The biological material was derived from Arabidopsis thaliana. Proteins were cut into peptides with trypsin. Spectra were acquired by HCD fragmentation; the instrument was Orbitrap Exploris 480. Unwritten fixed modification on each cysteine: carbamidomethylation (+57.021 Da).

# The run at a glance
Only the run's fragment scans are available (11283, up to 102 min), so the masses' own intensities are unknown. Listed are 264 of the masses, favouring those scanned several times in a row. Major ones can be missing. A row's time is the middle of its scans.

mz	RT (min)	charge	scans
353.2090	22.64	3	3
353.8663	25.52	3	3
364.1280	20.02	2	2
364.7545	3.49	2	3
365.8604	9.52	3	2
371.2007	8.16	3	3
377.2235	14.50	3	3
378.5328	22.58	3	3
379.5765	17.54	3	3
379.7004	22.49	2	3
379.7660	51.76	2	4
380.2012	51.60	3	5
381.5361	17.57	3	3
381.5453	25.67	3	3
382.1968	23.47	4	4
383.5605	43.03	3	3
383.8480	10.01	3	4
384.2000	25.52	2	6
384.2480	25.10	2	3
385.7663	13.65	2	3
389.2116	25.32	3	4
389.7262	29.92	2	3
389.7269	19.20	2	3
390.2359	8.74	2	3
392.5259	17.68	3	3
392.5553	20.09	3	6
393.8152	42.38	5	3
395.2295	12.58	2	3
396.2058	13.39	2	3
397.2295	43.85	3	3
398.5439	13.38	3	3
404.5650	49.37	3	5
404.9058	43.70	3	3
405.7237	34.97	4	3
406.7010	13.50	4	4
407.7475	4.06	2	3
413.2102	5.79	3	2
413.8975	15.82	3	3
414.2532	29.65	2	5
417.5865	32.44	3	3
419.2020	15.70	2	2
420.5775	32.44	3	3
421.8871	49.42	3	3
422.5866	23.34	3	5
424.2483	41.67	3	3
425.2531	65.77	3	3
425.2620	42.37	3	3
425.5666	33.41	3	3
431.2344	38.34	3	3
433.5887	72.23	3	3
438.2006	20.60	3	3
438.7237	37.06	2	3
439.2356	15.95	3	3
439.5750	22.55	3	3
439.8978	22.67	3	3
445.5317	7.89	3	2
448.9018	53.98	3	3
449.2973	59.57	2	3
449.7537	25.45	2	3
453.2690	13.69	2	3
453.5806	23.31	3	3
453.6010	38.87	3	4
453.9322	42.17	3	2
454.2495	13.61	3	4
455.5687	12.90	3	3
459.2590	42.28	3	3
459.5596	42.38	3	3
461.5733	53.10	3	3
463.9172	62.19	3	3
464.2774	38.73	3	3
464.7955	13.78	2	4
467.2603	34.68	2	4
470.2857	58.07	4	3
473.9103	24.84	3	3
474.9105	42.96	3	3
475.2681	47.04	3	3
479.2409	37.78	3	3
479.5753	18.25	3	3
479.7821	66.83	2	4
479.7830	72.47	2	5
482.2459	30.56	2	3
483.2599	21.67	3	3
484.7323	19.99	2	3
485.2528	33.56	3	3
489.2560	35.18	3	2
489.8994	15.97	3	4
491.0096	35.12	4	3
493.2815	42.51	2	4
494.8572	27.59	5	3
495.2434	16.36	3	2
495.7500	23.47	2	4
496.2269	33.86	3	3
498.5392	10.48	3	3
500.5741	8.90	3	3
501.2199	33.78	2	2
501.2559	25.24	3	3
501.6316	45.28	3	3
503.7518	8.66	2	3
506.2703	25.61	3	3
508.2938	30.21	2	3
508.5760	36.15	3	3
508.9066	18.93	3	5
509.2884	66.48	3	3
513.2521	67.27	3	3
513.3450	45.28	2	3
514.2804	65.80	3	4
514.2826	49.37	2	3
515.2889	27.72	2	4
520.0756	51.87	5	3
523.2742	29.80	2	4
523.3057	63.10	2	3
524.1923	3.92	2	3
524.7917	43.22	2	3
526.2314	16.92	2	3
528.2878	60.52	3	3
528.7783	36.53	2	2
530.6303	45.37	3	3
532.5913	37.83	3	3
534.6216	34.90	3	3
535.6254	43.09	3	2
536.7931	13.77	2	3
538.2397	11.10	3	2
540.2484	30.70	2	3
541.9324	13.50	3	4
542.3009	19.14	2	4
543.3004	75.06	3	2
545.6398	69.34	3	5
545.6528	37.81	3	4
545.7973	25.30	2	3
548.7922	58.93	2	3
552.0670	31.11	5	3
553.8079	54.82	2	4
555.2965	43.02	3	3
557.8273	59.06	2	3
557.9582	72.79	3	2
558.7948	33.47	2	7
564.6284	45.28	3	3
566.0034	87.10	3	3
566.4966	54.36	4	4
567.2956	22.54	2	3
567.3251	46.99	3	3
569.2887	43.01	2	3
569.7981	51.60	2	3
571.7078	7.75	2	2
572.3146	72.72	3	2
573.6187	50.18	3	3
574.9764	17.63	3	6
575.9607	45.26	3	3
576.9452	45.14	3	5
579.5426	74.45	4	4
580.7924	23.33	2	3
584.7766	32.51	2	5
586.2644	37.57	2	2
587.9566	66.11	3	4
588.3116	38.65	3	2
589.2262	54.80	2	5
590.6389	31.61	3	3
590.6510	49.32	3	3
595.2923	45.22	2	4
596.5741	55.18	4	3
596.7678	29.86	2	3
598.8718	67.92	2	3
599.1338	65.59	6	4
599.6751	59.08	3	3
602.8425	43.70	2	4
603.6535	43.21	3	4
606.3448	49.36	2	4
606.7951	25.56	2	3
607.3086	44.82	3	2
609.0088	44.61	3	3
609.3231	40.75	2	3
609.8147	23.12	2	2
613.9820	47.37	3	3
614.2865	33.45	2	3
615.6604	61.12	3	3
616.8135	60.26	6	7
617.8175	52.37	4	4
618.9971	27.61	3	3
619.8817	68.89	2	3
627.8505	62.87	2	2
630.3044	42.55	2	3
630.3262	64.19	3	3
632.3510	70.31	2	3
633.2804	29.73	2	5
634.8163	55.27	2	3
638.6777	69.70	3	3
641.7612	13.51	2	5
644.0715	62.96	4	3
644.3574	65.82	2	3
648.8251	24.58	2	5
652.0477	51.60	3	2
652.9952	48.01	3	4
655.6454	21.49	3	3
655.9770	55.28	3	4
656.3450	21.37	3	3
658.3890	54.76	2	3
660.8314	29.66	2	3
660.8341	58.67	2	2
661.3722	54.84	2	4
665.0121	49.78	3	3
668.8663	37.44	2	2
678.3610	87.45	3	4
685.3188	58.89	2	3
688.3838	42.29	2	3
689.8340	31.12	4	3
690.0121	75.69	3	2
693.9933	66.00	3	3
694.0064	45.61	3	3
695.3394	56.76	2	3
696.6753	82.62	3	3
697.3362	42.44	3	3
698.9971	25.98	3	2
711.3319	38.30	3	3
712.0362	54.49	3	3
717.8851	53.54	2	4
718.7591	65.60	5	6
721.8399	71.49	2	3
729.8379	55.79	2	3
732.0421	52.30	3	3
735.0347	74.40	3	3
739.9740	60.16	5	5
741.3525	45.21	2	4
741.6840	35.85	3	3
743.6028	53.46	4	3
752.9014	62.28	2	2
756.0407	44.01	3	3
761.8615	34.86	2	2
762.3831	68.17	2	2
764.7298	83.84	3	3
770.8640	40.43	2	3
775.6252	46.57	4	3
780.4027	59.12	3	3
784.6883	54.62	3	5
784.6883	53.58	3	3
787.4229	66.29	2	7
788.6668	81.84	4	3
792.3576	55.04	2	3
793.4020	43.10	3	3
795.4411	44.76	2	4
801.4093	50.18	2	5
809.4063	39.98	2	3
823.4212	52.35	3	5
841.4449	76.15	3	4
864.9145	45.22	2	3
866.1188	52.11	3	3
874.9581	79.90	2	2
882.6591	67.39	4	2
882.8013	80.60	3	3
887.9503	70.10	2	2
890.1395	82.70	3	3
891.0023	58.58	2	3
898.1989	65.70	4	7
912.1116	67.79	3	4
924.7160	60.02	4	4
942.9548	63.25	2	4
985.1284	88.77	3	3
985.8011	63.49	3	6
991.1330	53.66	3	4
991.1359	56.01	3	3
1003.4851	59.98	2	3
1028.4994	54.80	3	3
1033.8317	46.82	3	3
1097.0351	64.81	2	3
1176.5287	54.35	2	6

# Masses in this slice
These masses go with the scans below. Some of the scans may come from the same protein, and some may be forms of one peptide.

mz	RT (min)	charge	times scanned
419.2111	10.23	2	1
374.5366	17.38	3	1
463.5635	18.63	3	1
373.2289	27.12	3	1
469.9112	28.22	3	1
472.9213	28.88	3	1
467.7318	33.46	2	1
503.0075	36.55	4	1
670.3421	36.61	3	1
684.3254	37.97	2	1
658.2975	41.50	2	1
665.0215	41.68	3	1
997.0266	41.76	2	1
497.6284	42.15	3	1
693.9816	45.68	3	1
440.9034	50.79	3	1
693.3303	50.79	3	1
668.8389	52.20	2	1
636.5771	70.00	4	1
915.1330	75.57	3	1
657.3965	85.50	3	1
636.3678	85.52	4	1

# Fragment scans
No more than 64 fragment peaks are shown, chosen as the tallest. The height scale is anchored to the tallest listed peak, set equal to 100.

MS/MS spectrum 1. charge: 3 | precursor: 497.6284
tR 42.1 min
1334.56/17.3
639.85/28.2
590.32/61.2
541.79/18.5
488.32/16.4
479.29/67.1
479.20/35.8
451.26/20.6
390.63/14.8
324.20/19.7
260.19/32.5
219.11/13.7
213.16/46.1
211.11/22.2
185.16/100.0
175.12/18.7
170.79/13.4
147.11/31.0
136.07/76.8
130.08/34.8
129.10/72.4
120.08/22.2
Marked peaks: no ion series assigned
Hits: unidentified

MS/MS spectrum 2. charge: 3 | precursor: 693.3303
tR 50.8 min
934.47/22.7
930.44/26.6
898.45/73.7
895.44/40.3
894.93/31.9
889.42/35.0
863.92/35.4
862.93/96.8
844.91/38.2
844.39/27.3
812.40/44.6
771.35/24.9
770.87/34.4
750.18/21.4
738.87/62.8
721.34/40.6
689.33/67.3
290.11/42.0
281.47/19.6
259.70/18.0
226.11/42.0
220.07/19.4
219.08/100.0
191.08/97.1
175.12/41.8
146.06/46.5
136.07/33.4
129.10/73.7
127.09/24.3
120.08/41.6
Marked peaks:
| m/z | ion |
|---|---|
| 175.12 | y1 +R |
| 721.34 | y12²⁺ |
| 770.87 | y13²⁺ +V |
| 894.93 | y15²⁺ +TF |
| 930.44 | y16²⁺ +A |
| 219.08 | b2 +M(ox)A |
| 290.11 | b3 +A |
| 689.33 | y12-CH4SO²⁺ |
| 738.87 | y13-CH4SO²⁺ |
| 862.93 | y15-CH4SO²⁺ |
| 898.45 | y16-CH4SO²⁺ |
| 226.11 | b3-CH4SO |
| 191.08 | a2 |
| 120.08 | immonium F |
Hits:
#1 M(ox)AATFVGNSTSIQEM(ox)FRR - highly likely
Protein: Tubulin beta-5 chain (TUBB5, P29513)

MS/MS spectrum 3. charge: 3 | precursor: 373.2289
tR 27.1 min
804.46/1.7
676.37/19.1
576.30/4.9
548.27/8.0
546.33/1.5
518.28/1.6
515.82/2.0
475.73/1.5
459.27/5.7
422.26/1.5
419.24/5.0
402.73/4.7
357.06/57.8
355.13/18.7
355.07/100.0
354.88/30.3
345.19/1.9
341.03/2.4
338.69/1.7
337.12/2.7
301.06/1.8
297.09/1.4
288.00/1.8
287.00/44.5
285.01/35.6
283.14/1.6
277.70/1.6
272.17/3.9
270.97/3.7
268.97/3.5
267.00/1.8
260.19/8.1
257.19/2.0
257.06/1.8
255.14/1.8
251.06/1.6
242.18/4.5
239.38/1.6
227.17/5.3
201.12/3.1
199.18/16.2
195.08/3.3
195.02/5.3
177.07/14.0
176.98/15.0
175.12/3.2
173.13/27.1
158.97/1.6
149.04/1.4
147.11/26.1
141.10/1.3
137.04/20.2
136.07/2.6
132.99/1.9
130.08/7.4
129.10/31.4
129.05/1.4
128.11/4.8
Marked peaks:
| m/z | ion |
|---|---|
| 175.12 | y1 +R |
| 272.17 | y2 +P |
| 419.24 | y3 +F |
| 548.27 | y4 +E |
| 676.37 | y5 +K |
| 338.69 | y5²⁺ |
| 804.46 | y6 +K |
| 402.73 | y6²⁺ |
| 459.27 | y7²⁺ +L |
| 515.82 | y8²⁺ +I |
| 201.12 | b2 +SI |
| 255.14 | y2-NH3 |
| 173.13 | a2 |
Hits:
#1 SILKKEFPR - highly likely
Protein: Large ribosomal subunit protein eL28z (RPL28A, O82204)

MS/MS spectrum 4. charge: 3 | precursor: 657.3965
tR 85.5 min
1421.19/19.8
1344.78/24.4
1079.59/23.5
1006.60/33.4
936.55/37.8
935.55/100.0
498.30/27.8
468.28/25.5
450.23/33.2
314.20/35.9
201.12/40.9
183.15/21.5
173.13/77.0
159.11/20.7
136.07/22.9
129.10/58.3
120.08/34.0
Marked peaks:
| m/z | ion |
|---|---|
| 498.30 | y4 |
| 935.55 | y8 |
| 468.28 | y8²⁺ |
| 1006.60 | y9 +A |
| 1344.78 | y13 |
| 201.12 | b2 +SL |
| 314.20 | b3 +L |
| 129.10 | y1-H2O |
| 173.13 | a2 |
Hits:
#1 SLLALQGPLAAPVLQHLTK - highly likely
Protein: Aminomethyltransferase, mitochondrial (GDCST, O65396)

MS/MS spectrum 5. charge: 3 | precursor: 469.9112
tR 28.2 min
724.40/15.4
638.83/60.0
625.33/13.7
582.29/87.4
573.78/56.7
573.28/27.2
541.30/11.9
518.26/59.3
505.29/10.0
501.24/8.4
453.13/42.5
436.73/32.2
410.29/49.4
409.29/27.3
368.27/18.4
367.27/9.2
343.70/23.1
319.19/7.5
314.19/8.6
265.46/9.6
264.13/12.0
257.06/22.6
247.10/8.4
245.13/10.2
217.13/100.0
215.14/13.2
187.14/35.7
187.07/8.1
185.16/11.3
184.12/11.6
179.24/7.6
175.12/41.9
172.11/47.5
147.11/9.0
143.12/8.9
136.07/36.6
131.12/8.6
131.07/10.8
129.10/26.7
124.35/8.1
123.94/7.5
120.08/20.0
Marked peaks:
| m/z | ion |
|---|---|
| 175.12 | y1 +R |
| 343.70 | y5²⁺ |
| 436.73 | y7²⁺ +GE |
| 518.26 | y8²⁺ +Y |
| 582.29 | y9²⁺ +Q |
| 638.83 | y10²⁺ +L |
| 245.13 | b2 +ML |
| 314.19 | y2-NH3 |
| 573.28 | y9-H2O²⁺ |
| 573.78 | y9-NH3²⁺ |
| 217.13 | a2 |
| 187.07 | internal-GE |
| 136.07 | immonium Y |
Hits:
#1 MLQYGEQNIRR - almost certain
Protein: 26S proteasome non-ATPase regulatory subunit 2 homolog A (RPN1A, Q9SIV2)

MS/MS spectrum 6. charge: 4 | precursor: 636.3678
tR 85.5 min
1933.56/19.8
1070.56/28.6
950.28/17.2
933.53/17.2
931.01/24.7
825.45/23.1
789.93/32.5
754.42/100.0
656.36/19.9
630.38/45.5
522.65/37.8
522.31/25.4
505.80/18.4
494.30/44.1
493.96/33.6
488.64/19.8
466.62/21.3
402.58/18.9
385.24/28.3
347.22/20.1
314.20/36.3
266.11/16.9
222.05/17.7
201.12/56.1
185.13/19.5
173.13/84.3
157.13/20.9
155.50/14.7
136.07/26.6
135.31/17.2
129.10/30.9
Relative to scan 4, this peptide measures about 572.27 Da heavier. Recurring here: that scan's b2 and b3. Moved by the same mass, divided by the ion's charge: that scan's y4 to 1070.56 (y9 here), y8²⁺ to 754.42 (y13²⁺ here).
Marked peaks:
| m/z | ion |
|---|---|
| 347.22 | y3 +LSK |
| 1070.56 | y9 |
| 656.36 | y11²⁺ +LQ |
| 754.42 | y13²⁺ +PV |
| 789.93 | y14²⁺ +A |
| 825.45 | y15²⁺ +A |
| 201.12 | b2 +SL |
| 314.20 | b3 +L |
| 385.24 | b4 +A |
| 129.10 | y1-H2O |
| 173.13 | a2 |
| 157.13 | internal-LA-CO |
| 185.13 | internal-LA |
Hits:
#1 SLLALQGPLAAPVLQHLTKEDLSK - highly likely
Protein: Aminomethyltransferase, mitochondrial (GDCST, O65396)

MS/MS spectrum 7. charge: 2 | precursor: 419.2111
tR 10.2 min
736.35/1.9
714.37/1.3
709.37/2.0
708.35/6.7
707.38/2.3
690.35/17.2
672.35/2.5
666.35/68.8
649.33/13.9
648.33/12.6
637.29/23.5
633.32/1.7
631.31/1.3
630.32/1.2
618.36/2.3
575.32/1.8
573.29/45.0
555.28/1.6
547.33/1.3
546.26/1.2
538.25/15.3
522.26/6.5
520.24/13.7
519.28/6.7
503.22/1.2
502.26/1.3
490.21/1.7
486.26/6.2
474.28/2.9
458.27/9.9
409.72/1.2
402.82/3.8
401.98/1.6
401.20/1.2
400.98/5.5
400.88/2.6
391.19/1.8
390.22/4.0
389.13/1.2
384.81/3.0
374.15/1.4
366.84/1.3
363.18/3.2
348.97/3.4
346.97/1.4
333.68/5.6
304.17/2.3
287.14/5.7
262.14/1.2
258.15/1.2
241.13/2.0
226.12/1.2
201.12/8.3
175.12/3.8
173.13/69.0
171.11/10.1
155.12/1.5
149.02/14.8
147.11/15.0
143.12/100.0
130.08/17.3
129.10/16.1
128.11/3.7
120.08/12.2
Marked peaks: no ion series assigned
Hits: unassigned

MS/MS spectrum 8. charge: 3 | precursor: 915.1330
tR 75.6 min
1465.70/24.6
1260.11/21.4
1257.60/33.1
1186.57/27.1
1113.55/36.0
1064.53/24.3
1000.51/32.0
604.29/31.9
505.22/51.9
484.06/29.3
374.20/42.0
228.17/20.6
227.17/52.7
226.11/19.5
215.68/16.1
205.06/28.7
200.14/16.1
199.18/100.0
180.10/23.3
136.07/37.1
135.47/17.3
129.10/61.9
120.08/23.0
Marked peaks:
| m/z | ion |
|---|---|
| 505.22 | y4 |
| 604.29 | y5 +V |
| 1000.51 | y9 |
| 1257.60 | y11 +PC |
| 1465.70 | y13 +HA |
| 1113.55 | y20²⁺ |
| 227.17 | b2 +II |
| 374.20 | b3 +M(ox) |
| 199.18 | a2 |
| 205.06 | internal-M(ox)G |
| 228.17 | internal-VK |
| 120.08 | immonium F |
Hits:
#1 IIM(ox)GSVSSFVIQHAPCPVTVVKDNE - highly likely
Protein: hypothetical protein (AXX17_At3g48390, A0A384LEC5)

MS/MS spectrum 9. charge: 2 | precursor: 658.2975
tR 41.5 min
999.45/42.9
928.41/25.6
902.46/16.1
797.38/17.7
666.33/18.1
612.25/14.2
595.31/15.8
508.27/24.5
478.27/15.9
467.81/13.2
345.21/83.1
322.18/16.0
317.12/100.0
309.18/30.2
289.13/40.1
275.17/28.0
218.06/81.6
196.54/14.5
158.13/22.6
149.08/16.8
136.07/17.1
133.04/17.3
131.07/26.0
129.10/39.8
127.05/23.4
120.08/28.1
Marked peaks:
| m/z | ion |
|---|---|
| 345.21 | y3 +PTK |
| 508.27 | y4 +Y |
| 666.33 | y6 +AS |
| 797.38 | y7 +M |
| 928.41 | y8 +M |
| 999.45 | y9 +A |
| 218.06 | b2 +CG |
| 317.12 | b3 +V |
| 129.10 | y1-H2O |
| 133.04 | a1 |
| 289.13 | a3 |
| 136.07 | immonium Y |
Hits:
#1 CGVAMMASYPTK - highly likely
Protein: Probable cysteine protease RD21C (RD21C, Q9LT78)

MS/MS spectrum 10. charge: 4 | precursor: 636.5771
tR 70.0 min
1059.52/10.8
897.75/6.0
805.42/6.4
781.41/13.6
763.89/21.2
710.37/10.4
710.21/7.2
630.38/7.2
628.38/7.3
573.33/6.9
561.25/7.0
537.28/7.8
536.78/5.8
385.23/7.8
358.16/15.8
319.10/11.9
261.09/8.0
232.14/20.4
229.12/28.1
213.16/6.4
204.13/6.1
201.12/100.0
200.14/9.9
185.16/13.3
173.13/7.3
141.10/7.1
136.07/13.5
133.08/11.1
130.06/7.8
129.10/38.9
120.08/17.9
Marked peaks:
| m/z | ion |
|---|---|
| 232.14 | y2 +GR |
| 573.33 | y5 +LLD |
| 781.41 | y7 +AH |
| 763.89 | y13²⁺ |
| 229.12 | b2 +DI |
| 358.16 | b3 +E |
| 201.12 | a2 |
| 200.14 | internal-AK |
| 261.09 | internal-ME |
| 136.07 | immonium Y |
Hits:
#1 DIEVMEAKTPEDIYKAHLLDGR - about even
Protein: 26S proteasome non-ATPase regulatory subunit 2 homolog A (RPN1A, Q9SIV2) (or a close relative), if the peptide is right

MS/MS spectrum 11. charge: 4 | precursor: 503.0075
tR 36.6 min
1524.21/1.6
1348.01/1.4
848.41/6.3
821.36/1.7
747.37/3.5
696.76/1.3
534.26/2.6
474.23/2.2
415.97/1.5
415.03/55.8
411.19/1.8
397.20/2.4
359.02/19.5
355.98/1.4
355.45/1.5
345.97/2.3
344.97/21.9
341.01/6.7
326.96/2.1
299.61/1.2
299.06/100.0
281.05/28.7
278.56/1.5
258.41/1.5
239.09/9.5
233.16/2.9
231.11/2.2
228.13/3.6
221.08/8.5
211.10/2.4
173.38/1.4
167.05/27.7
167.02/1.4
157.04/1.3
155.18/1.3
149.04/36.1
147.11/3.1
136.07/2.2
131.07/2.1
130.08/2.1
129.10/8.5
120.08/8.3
Marked peaks:
| m/z | ion |
|---|---|
| 147.11 | y1 +K |
| 397.20 | y3 +SY |
| 534.26 | y4 +H |
| 747.37 | y6 +NV |
| 848.41 | y7 +T |
| 228.13 | b2 +VQ |
| 129.10 | y1-H2O |
| 130.08 | y1-NH3 |
| 211.10 | b2-NH3 |
| 120.08 | immonium F |
| 136.07 | immonium Y |
Hits:
#1 VQFSKETNNLTNVHSYK - highly likely
Protein: Large ribosomal subunit protein eL28z (RPL28A, O82204)

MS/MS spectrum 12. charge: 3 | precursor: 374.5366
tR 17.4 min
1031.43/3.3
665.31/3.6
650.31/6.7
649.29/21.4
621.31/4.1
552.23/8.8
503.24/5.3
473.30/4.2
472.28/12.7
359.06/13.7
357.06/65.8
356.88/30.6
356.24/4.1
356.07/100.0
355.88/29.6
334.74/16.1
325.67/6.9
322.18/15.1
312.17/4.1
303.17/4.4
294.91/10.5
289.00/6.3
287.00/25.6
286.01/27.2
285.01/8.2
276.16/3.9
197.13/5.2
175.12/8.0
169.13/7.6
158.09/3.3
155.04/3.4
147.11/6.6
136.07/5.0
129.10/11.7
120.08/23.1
Marked peaks:
| m/z | ion |
|---|---|
| 175.12 | y1 +R |
| 276.16 | y2 +T |
| 472.28 | y4 +PV |
| 503.24 | b5 |
| 650.31 | b6 +F |
| 158.09 | y1-NH3 |
| 120.08 | immonium F |
Hits:
#1 TGKSEFPVTR - highly likely
Protein: Glycine-rich protein (At1g66820, Q9C9N4)

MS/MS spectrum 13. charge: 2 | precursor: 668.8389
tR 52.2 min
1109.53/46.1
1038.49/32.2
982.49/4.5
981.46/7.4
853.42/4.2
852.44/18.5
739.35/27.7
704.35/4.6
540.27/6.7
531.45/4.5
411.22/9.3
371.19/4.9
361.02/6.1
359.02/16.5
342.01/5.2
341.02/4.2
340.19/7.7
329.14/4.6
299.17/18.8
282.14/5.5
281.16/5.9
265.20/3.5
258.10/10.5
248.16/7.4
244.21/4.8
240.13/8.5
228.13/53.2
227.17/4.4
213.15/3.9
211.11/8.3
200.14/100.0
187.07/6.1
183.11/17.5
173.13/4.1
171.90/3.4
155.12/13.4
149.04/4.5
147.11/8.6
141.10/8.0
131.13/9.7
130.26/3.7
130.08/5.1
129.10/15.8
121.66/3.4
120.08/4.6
Marked peaks:
| m/z | ion |
|---|---|
| 147.11 | y1 +K |
| 248.16 | y2 +T |
| 411.22 | y3 +Y |
| 540.27 | y4 +E |
| 739.35 | y6 +AQ |
| 852.44 | y7 +I |
| 981.46 | y8 +E |
| 1038.49 | y9 +G |
| 1109.53 | y10 +A |
| 228.13 | b2 +NL |
| 299.17 | b3 +A |
| 129.10 | y1-H2O |
| 130.08 | y1-NH3 |
| 211.11 | b2-NH3 |
| 281.16 | b3-H2O |
| 282.14 | b3-NH3 |
| 200.14 | a2 |
| 187.07 | internal-GE |
| 258.10 | internal-QE |
| 329.14 | internal-AQE |
| 371.19 | internal-LAGE |
Hits:
#1 NLAGEIAQEYTK - almost certain
Protein: 26S proteasome non-ATPase regulatory subunit 2 homolog A (RPN1A, Q9SIV2)

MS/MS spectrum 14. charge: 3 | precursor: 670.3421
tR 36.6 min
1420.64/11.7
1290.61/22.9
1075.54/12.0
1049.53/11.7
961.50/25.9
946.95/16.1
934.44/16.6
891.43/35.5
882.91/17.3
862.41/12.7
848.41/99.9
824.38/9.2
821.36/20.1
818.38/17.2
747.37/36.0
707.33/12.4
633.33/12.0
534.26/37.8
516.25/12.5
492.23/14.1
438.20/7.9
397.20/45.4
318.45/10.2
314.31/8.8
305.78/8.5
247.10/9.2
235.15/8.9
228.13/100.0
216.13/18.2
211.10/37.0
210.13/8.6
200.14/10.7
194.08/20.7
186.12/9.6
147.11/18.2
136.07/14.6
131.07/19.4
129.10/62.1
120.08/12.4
Same neutral mass as scan 11, at another charge and at about the same time. Recurring here: that scan's b2, y1, y3, y4, y6 and y7.
Marked peaks:
| m/z | ion |
|---|---|
| 147.11 | y1 +K |
| 397.20 | y3 +SY |
| 534.26 | y4 +H |
| 633.33 | y5 +V |
| 747.37 | y6 +N |
| 848.41 | y7 +T |
| 961.50 | y8 +L |
| 1075.54 | y9 +N |
| 891.43 | y15²⁺ |
| 228.13 | b2 +VQ |
| 934.44 | b8 |
| 129.10 | y1-H2O |
| 516.25 | y4-H2O |
| 882.91 | y15-NH3²⁺ |
| 946.95 | y16-NH3²⁺ |
| 211.10 | b2-NH3 |
| 200.14 | a2 |
| 216.13 | internal-SK |
| 492.23 | internal-FSKE |
| 120.08 | immonium F |
| 136.07 | immonium Y |
Hits:
#1 VQFSKETNNLTNVHSYK - almost certain
Protein: Large ribosomal subunit protein eL28z (RPL28A, O82204)

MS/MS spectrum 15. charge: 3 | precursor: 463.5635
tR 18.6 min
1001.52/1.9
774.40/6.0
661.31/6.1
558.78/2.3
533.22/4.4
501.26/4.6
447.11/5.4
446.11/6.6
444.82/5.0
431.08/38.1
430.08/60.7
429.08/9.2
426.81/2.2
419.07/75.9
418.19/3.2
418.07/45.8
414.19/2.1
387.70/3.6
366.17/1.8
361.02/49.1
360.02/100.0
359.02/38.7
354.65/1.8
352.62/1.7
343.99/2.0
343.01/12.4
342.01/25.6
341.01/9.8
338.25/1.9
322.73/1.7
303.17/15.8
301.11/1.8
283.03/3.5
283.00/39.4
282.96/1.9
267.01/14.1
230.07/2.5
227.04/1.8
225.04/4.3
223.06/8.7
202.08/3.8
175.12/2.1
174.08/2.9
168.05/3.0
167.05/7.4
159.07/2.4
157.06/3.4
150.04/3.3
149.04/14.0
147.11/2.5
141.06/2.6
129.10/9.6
Marked peaks:
| m/z | ion |
|---|---|
| 175.12 | y1 +R |
| 303.17 | y2 +Q |
| 418.19 | y3 +D |
| 533.22 | y4 +D |
| 661.31 | y5 +K |
| 774.40 | y6 +L |
| 387.70 | y6²⁺ |
| 1001.52 | y9 +GGI |
| 501.26 | y9²⁺ |
| 558.78 | y10²⁺ +D |
| 202.08 | b2 +NS |
| 174.08 | a2 |
Hits:
#1 NSADGGILKDDQR - highly likely
Protein: Glycine-rich domain-containing protein 1 (GRDP1, Q9ZQ47)

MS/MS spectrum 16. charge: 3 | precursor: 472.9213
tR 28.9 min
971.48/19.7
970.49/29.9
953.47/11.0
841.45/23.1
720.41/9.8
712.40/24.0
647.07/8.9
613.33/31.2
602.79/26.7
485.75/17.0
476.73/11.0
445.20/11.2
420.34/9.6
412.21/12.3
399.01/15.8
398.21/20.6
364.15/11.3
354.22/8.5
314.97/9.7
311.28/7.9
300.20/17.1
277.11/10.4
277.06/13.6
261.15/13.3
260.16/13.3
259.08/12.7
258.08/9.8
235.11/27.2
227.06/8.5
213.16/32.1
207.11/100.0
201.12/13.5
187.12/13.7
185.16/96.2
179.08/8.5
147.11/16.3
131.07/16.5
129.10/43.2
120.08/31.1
Marked peaks:
| m/z | ion |
|---|---|
| 147.11 | y1 +K |
| 261.15 | y2 +N |
| 398.21 | y3 +H |
| 613.33 | y5 +SK |
| 712.40 | y6 +V |
| 841.45 | y7 +E |
| 970.49 | y8 +E |
| 485.75 | y8²⁺ |
| 602.79 | y10²⁺ +SF |
| 213.16 | b2 +VL |
| 129.10 | y1-H2O |
| 412.21 | y7-H2O²⁺ |
| 953.47 | y8-NH3 |
| 476.73 | y8-H2O²⁺ |
| 185.16 | a2 |
| 201.12 | internal-LS |
| 207.11 | internal-SF-CO |
| 235.11 | internal-SF |
| 277.11 | internal-FE |
| 364.15 | internal-SFE |
| 120.08 | immonium F |
Hits:
#1 VLSFEEVSKHNK - almost certain
Protein: Cytochrome b5 isoform E (CYTB5-E, Q42342)

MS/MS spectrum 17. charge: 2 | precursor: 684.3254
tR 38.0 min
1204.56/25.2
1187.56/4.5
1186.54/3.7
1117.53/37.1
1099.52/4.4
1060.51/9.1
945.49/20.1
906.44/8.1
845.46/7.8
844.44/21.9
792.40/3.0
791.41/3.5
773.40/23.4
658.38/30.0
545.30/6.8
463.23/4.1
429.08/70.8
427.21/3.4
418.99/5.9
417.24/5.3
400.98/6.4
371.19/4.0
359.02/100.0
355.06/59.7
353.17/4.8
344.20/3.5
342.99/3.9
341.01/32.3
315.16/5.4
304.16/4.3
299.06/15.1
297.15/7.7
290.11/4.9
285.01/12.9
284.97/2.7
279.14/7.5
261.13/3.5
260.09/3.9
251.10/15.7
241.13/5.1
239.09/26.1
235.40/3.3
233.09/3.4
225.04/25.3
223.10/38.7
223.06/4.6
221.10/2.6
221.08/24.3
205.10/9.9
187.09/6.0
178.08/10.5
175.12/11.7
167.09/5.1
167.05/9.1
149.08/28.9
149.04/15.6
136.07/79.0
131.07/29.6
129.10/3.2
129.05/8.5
Marked peaks:
| m/z | ion |
|---|---|
| 175.12 | y1 +R |
| 304.16 | y2 +E |
| 417.24 | y3 +L |
| 545.30 | y4 +Q |
| 658.38 | y5 +L |
| 773.40 | y6 +D |
| 844.44 | y7 +A |
| 945.49 | y8 +T |
| 1060.51 | y9 +D |
| 1117.53 | y10 +G |
| 1204.56 | y11 +S |
| 251.10 | b2 +YS |
| 1099.52 | y10-H2O |
| 233.09 | b2-H2O |
| 290.11 | b3-H2O |
| 223.10 | a2 |
| 260.09 | internal-SGD |
| 353.17 | internal-QLE-H2O |
| 371.19 | internal-QLE |
| 136.07 | immonium Y |
Hits:
#1 YSGDTADLQLER - almost certain
Protein: Tubulin beta-5 chain (TUBB5, P29513)

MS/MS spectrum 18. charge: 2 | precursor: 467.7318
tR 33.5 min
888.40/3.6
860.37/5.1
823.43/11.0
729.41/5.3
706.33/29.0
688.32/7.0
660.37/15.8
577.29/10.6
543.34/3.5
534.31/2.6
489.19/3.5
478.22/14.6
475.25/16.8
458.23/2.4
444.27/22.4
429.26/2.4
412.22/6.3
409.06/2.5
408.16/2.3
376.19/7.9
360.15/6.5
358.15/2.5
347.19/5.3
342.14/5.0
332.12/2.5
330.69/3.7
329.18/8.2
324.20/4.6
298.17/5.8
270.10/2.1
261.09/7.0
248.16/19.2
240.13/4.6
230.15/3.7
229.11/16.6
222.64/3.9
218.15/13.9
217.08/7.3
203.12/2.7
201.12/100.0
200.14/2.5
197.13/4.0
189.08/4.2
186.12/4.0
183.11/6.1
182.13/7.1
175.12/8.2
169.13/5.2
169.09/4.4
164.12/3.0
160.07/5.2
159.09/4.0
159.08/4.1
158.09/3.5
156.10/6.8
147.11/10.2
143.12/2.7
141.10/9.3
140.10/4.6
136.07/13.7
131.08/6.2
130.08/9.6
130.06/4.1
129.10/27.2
Marked peaks:
| m/z | ion |
|---|---|
| 147.11 | y1 +K |
| 218.15 | y2 +A |
| 347.19 | y3 +E |
| 478.22 | y4 +M |
| 577.29 | y5 +V |
| 706.33 | y6 +E |
| 229.11 | b2 +DI |
| 358.15 | b3 +E |
| 129.10 | y1-H2O |
| 130.08 | y1-NH3 |
| 200.14 | y2-H2O |
| 329.18 | y3-H2O |
| 688.32 | y6-H2O |
| 201.12 | a2 |
| 261.09 | internal-ME |
| 342.14 | internal-EVM-H2O |
| 360.15 | internal-EVM |
Hits:
#1 DIEVMEAK - almost certain
Protein: 26S proteasome non-ATPase regulatory subunit 2 homolog A (RPN1A, Q9SIV2) (or a close relative)
Probable second peptide in the scan: ASEEEKWVPVTK (3+, m/z 468.25): b2 159.08, y2 248.16, y4 444.27, y5 543.34, y6 729.41, b7 860.37

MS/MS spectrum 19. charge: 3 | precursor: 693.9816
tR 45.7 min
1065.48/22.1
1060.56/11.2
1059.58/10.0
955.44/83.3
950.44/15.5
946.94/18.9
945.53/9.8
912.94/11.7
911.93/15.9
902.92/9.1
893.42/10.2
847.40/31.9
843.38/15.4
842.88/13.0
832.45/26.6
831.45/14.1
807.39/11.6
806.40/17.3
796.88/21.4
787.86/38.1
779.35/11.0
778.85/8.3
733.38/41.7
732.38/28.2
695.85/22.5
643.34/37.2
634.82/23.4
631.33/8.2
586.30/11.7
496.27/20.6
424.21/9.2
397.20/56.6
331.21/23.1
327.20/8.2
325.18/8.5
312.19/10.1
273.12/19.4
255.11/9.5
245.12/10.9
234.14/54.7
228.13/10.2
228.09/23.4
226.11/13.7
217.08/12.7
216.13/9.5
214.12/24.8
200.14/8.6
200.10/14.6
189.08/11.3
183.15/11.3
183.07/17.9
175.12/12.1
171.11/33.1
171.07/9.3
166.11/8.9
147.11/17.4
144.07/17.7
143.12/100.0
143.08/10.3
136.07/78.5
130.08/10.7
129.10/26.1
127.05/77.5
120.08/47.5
Marked peaks: no ion series assigned
Hits: no confident match

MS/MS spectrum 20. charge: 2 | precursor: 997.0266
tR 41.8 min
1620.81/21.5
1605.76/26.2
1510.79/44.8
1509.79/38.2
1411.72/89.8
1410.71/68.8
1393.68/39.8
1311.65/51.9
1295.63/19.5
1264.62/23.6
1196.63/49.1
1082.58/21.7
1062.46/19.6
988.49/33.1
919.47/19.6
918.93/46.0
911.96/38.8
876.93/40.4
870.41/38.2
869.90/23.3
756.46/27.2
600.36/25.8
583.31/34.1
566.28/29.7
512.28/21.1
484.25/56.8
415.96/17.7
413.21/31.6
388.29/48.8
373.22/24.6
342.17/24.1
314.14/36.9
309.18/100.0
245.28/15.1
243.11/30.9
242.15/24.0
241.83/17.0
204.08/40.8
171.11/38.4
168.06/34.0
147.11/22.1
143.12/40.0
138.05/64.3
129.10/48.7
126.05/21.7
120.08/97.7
Marked peaks:
| m/z | ion |
|---|---|
| 147.11 | y1 +K |
| 388.29 | y3 +LK |
| 600.36 | y5 +PD |
| 756.46 | y6 +R |
| 1082.58 | y8 +YY |
| 1196.63 | y9 +N |
| 1311.65 | y10 +D |
| 1410.71 | y11 +V |
| 1509.79 | y12 +V |
| 911.96 | y15²⁺ +ANQ |
| 171.11 | b2 +AV |
| 242.15 | b3 +A |
| 484.25 | b5 +NQ |
| 583.31 | b6 +V |
| 1393.68 | b12 |
| 1605.76 | b14 +PD |
| 129.10 | y1-H2O |
| 1620.81 | y13-NH3 |
| 566.28 | b6-NH3 |
| 143.12 | a2 |
| 988.49 | precursor-NH3²⁺ |
| 314.14 | internal-ANQ |
| 342.17 | internal-NQV |
| 413.21 | internal-VANQ |
| 1411.72 | y11 iso1 |
| 1510.79 | y12 iso1 |
Hits:
#1 AVANQVVDNYYRPDLKK - almost certain
Protein: Large ribosomal subunit protein eL28z (RPL28A, O82204)

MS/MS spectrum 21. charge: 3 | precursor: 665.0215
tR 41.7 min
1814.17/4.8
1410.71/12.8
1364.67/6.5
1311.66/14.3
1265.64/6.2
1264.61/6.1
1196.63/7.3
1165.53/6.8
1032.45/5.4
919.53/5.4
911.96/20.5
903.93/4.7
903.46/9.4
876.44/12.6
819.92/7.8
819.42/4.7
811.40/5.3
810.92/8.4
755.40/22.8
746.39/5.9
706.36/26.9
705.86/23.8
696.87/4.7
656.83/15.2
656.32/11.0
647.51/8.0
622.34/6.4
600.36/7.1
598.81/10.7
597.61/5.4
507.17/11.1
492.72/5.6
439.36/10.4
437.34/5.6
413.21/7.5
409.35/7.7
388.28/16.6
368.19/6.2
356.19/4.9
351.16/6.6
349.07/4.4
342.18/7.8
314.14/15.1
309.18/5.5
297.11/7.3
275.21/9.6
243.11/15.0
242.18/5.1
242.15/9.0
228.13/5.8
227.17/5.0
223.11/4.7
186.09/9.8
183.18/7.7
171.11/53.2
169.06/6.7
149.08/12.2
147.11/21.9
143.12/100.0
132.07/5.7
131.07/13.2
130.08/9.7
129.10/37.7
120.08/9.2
The same neutral mass as scan 20, in a different charge state and at about the same time. Recurring here: scan 20's b3, y1, y3, y5, y9, y10, y11 and y15²⁺.
Marked peaks:
| m/z | ion |
|---|---|
| 147.11 | y1 +K |
| 275.21 | y2 +K |
| 388.28 | y3 +L |
| 600.36 | y5 +PD |
| 919.53 | y7 +YR |
| 1196.63 | y9 +NY |
| 598.81 | y9²⁺ |
| 1311.66 | y10 +D |
| 656.32 | y10²⁺ |
| 1410.71 | y11 +V |
| 705.86 | y11²⁺ |
| 755.40 | y12²⁺ +V |
| 819.42 | y13²⁺ +Q |
| 876.44 | y14²⁺ +N |
| 911.96 | y15²⁺ +A |
| 171.11 | b2 +AV |
| 242.15 | b3 +A |
| 356.19 | b4 +N |
| 129.10 | y1-H2O |
| 130.08 | y1-NH3 |
| 696.87 | y11-H2O²⁺ |
| 746.39 | y12-H2O²⁺ |
| 810.92 | y13-NH3²⁺ |
| 903.46 | y15-NH3²⁺ |
| 143.12 | a2 |
| 186.09 | internal-AN |
| 228.13 | internal-QV |
| 242.18 | internal-LK |
| 243.11 | internal-NQ |
| 314.14 | internal-ANQ |
| 413.21 | internal-VANQ |
| 656.83 | y10²⁺ iso1 |
| 706.36 | y11²⁺ iso1 |
| 819.92 | y13²⁺ iso1 |
Hits:
#1 AVANQVVDNYYRPDLKK - almost certain
Protein: Large ribosomal subunit protein eL28z (RPL28A, O82204)

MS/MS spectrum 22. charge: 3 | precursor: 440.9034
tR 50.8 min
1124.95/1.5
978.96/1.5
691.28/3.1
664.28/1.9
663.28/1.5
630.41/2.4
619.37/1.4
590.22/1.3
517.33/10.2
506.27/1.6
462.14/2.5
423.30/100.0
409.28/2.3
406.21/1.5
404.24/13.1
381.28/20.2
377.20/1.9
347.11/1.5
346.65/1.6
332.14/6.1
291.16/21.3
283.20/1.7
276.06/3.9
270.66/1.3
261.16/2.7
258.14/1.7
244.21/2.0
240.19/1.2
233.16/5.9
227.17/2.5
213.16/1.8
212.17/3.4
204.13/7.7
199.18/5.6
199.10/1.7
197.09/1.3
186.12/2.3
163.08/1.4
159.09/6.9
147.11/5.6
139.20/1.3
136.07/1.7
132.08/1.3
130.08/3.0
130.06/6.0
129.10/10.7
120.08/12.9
Marked peaks:
| m/z | ion |
|---|---|
| 147.11 | y1 +K |
| 204.13 | y2 +G |
| 291.16 | y3 +S |
| 404.24 | y4 +I |
| 517.33 | y5 +I |
| 630.41 | y6 +L |
| 691.28 | b5 |
| 129.10 | y1-H2O |
| 130.08 | y1-NH3 |
| 186.12 | y2-H2O |
| 663.28 | a5 |
| 258.14 | internal-ISG |
| 462.14 | internal-DCW |
| 159.09 | immonium W |
Hits:
#1 TKDCWLIISGK - almost certain
Protein: Cytochrome b5 isoform E (CYTB5-E, Q42342)

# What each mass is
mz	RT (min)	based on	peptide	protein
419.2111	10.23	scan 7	unlabelled	-
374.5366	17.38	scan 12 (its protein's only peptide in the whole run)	TGKSEFPVTR	Glycine-rich protein (Q9C9N4) (rests on one peptide)
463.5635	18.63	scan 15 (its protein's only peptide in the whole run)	NSADGGILKDDQR	GRDP1 (rests on one peptide)
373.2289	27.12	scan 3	SILKKEFPR	RPL28A
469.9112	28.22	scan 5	MLQYGEQNIRR	RPN1A
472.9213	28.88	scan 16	VLSFEEVSKHNK	CYTB5-E
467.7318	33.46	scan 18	DIEVMEAK	RPN1A (or a close relative)
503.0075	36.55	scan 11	VQFSKETNNLTNVHSYK	RPL28A
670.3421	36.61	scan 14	VQFSKETNNLTNVHSYK	RPL28A
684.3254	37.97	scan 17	YSGDTADLQLER	TUBB5
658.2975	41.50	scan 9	CGVAMMASYPTK	RD21C
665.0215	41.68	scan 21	AVANQVVDNYYRPDLKK	RPL28A
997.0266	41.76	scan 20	AVANQVVDNYYRPDLKK	RPL28A
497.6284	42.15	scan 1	unlabelled	-
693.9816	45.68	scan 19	unlabelled	-
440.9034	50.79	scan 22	TKDCWLIISGK	CYTB5-E
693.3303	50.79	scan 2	M(ox)AATFVGNSTSIQEM(ox)FRR	TUBB5
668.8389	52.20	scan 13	NLAGEIAQEYTK	RPN1A
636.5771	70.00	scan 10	DIEVMEAKTPEDIYKAHLLDGR (uncertain)	RPN1A (or a close relative), if the peptide is right
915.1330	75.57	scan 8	IIM(ox)GSVSSFVIQHAPCPVTVVKDNE	hypothetical protein (A0A384LEC5)
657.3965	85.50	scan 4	SLLALQGPLAAPVLQHLTK	GDCST
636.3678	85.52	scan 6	SLLALQGPLAAPVLQHLTKEDLSK	GDCST

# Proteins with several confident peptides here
- Scans 2 and 17: 2 peptides of Tubulin beta-5 chain (TUBB5, P29513). These scans cover residues 36-47 and 364-381 of its 449 residues.
- Scans 3, 11, 14, 20 and 21: 3 peptides of Large ribosomal subunit protein eL28z (RPL28A, O82204). These scans cover residues 31-47, 88-96 and 100-116 of its 143 residues.
- Scans 4 and 6: 2 peptides of Aminomethyltransferase, mitochondrial (GDCST, O65396). These scans cover residues 182-205 of its 408 residues.
- Scans 5, 13 and 18: 3 peptides of 26S proteasome non-ATPase regulatory subunit 2 homolog A (RPN1A, Q9SIV2). These scans cover residues 157-168, 335-342 and 660-670 of its 891 residues. 1 of the peptides could also come from a close relative. Scan 10 may belong here too.
- Scans 16 and 22: 2 peptides of Cytochrome b5 isoform E (CYTB5-E, Q42342). These scans cover residues 7-29 of its 134 residues.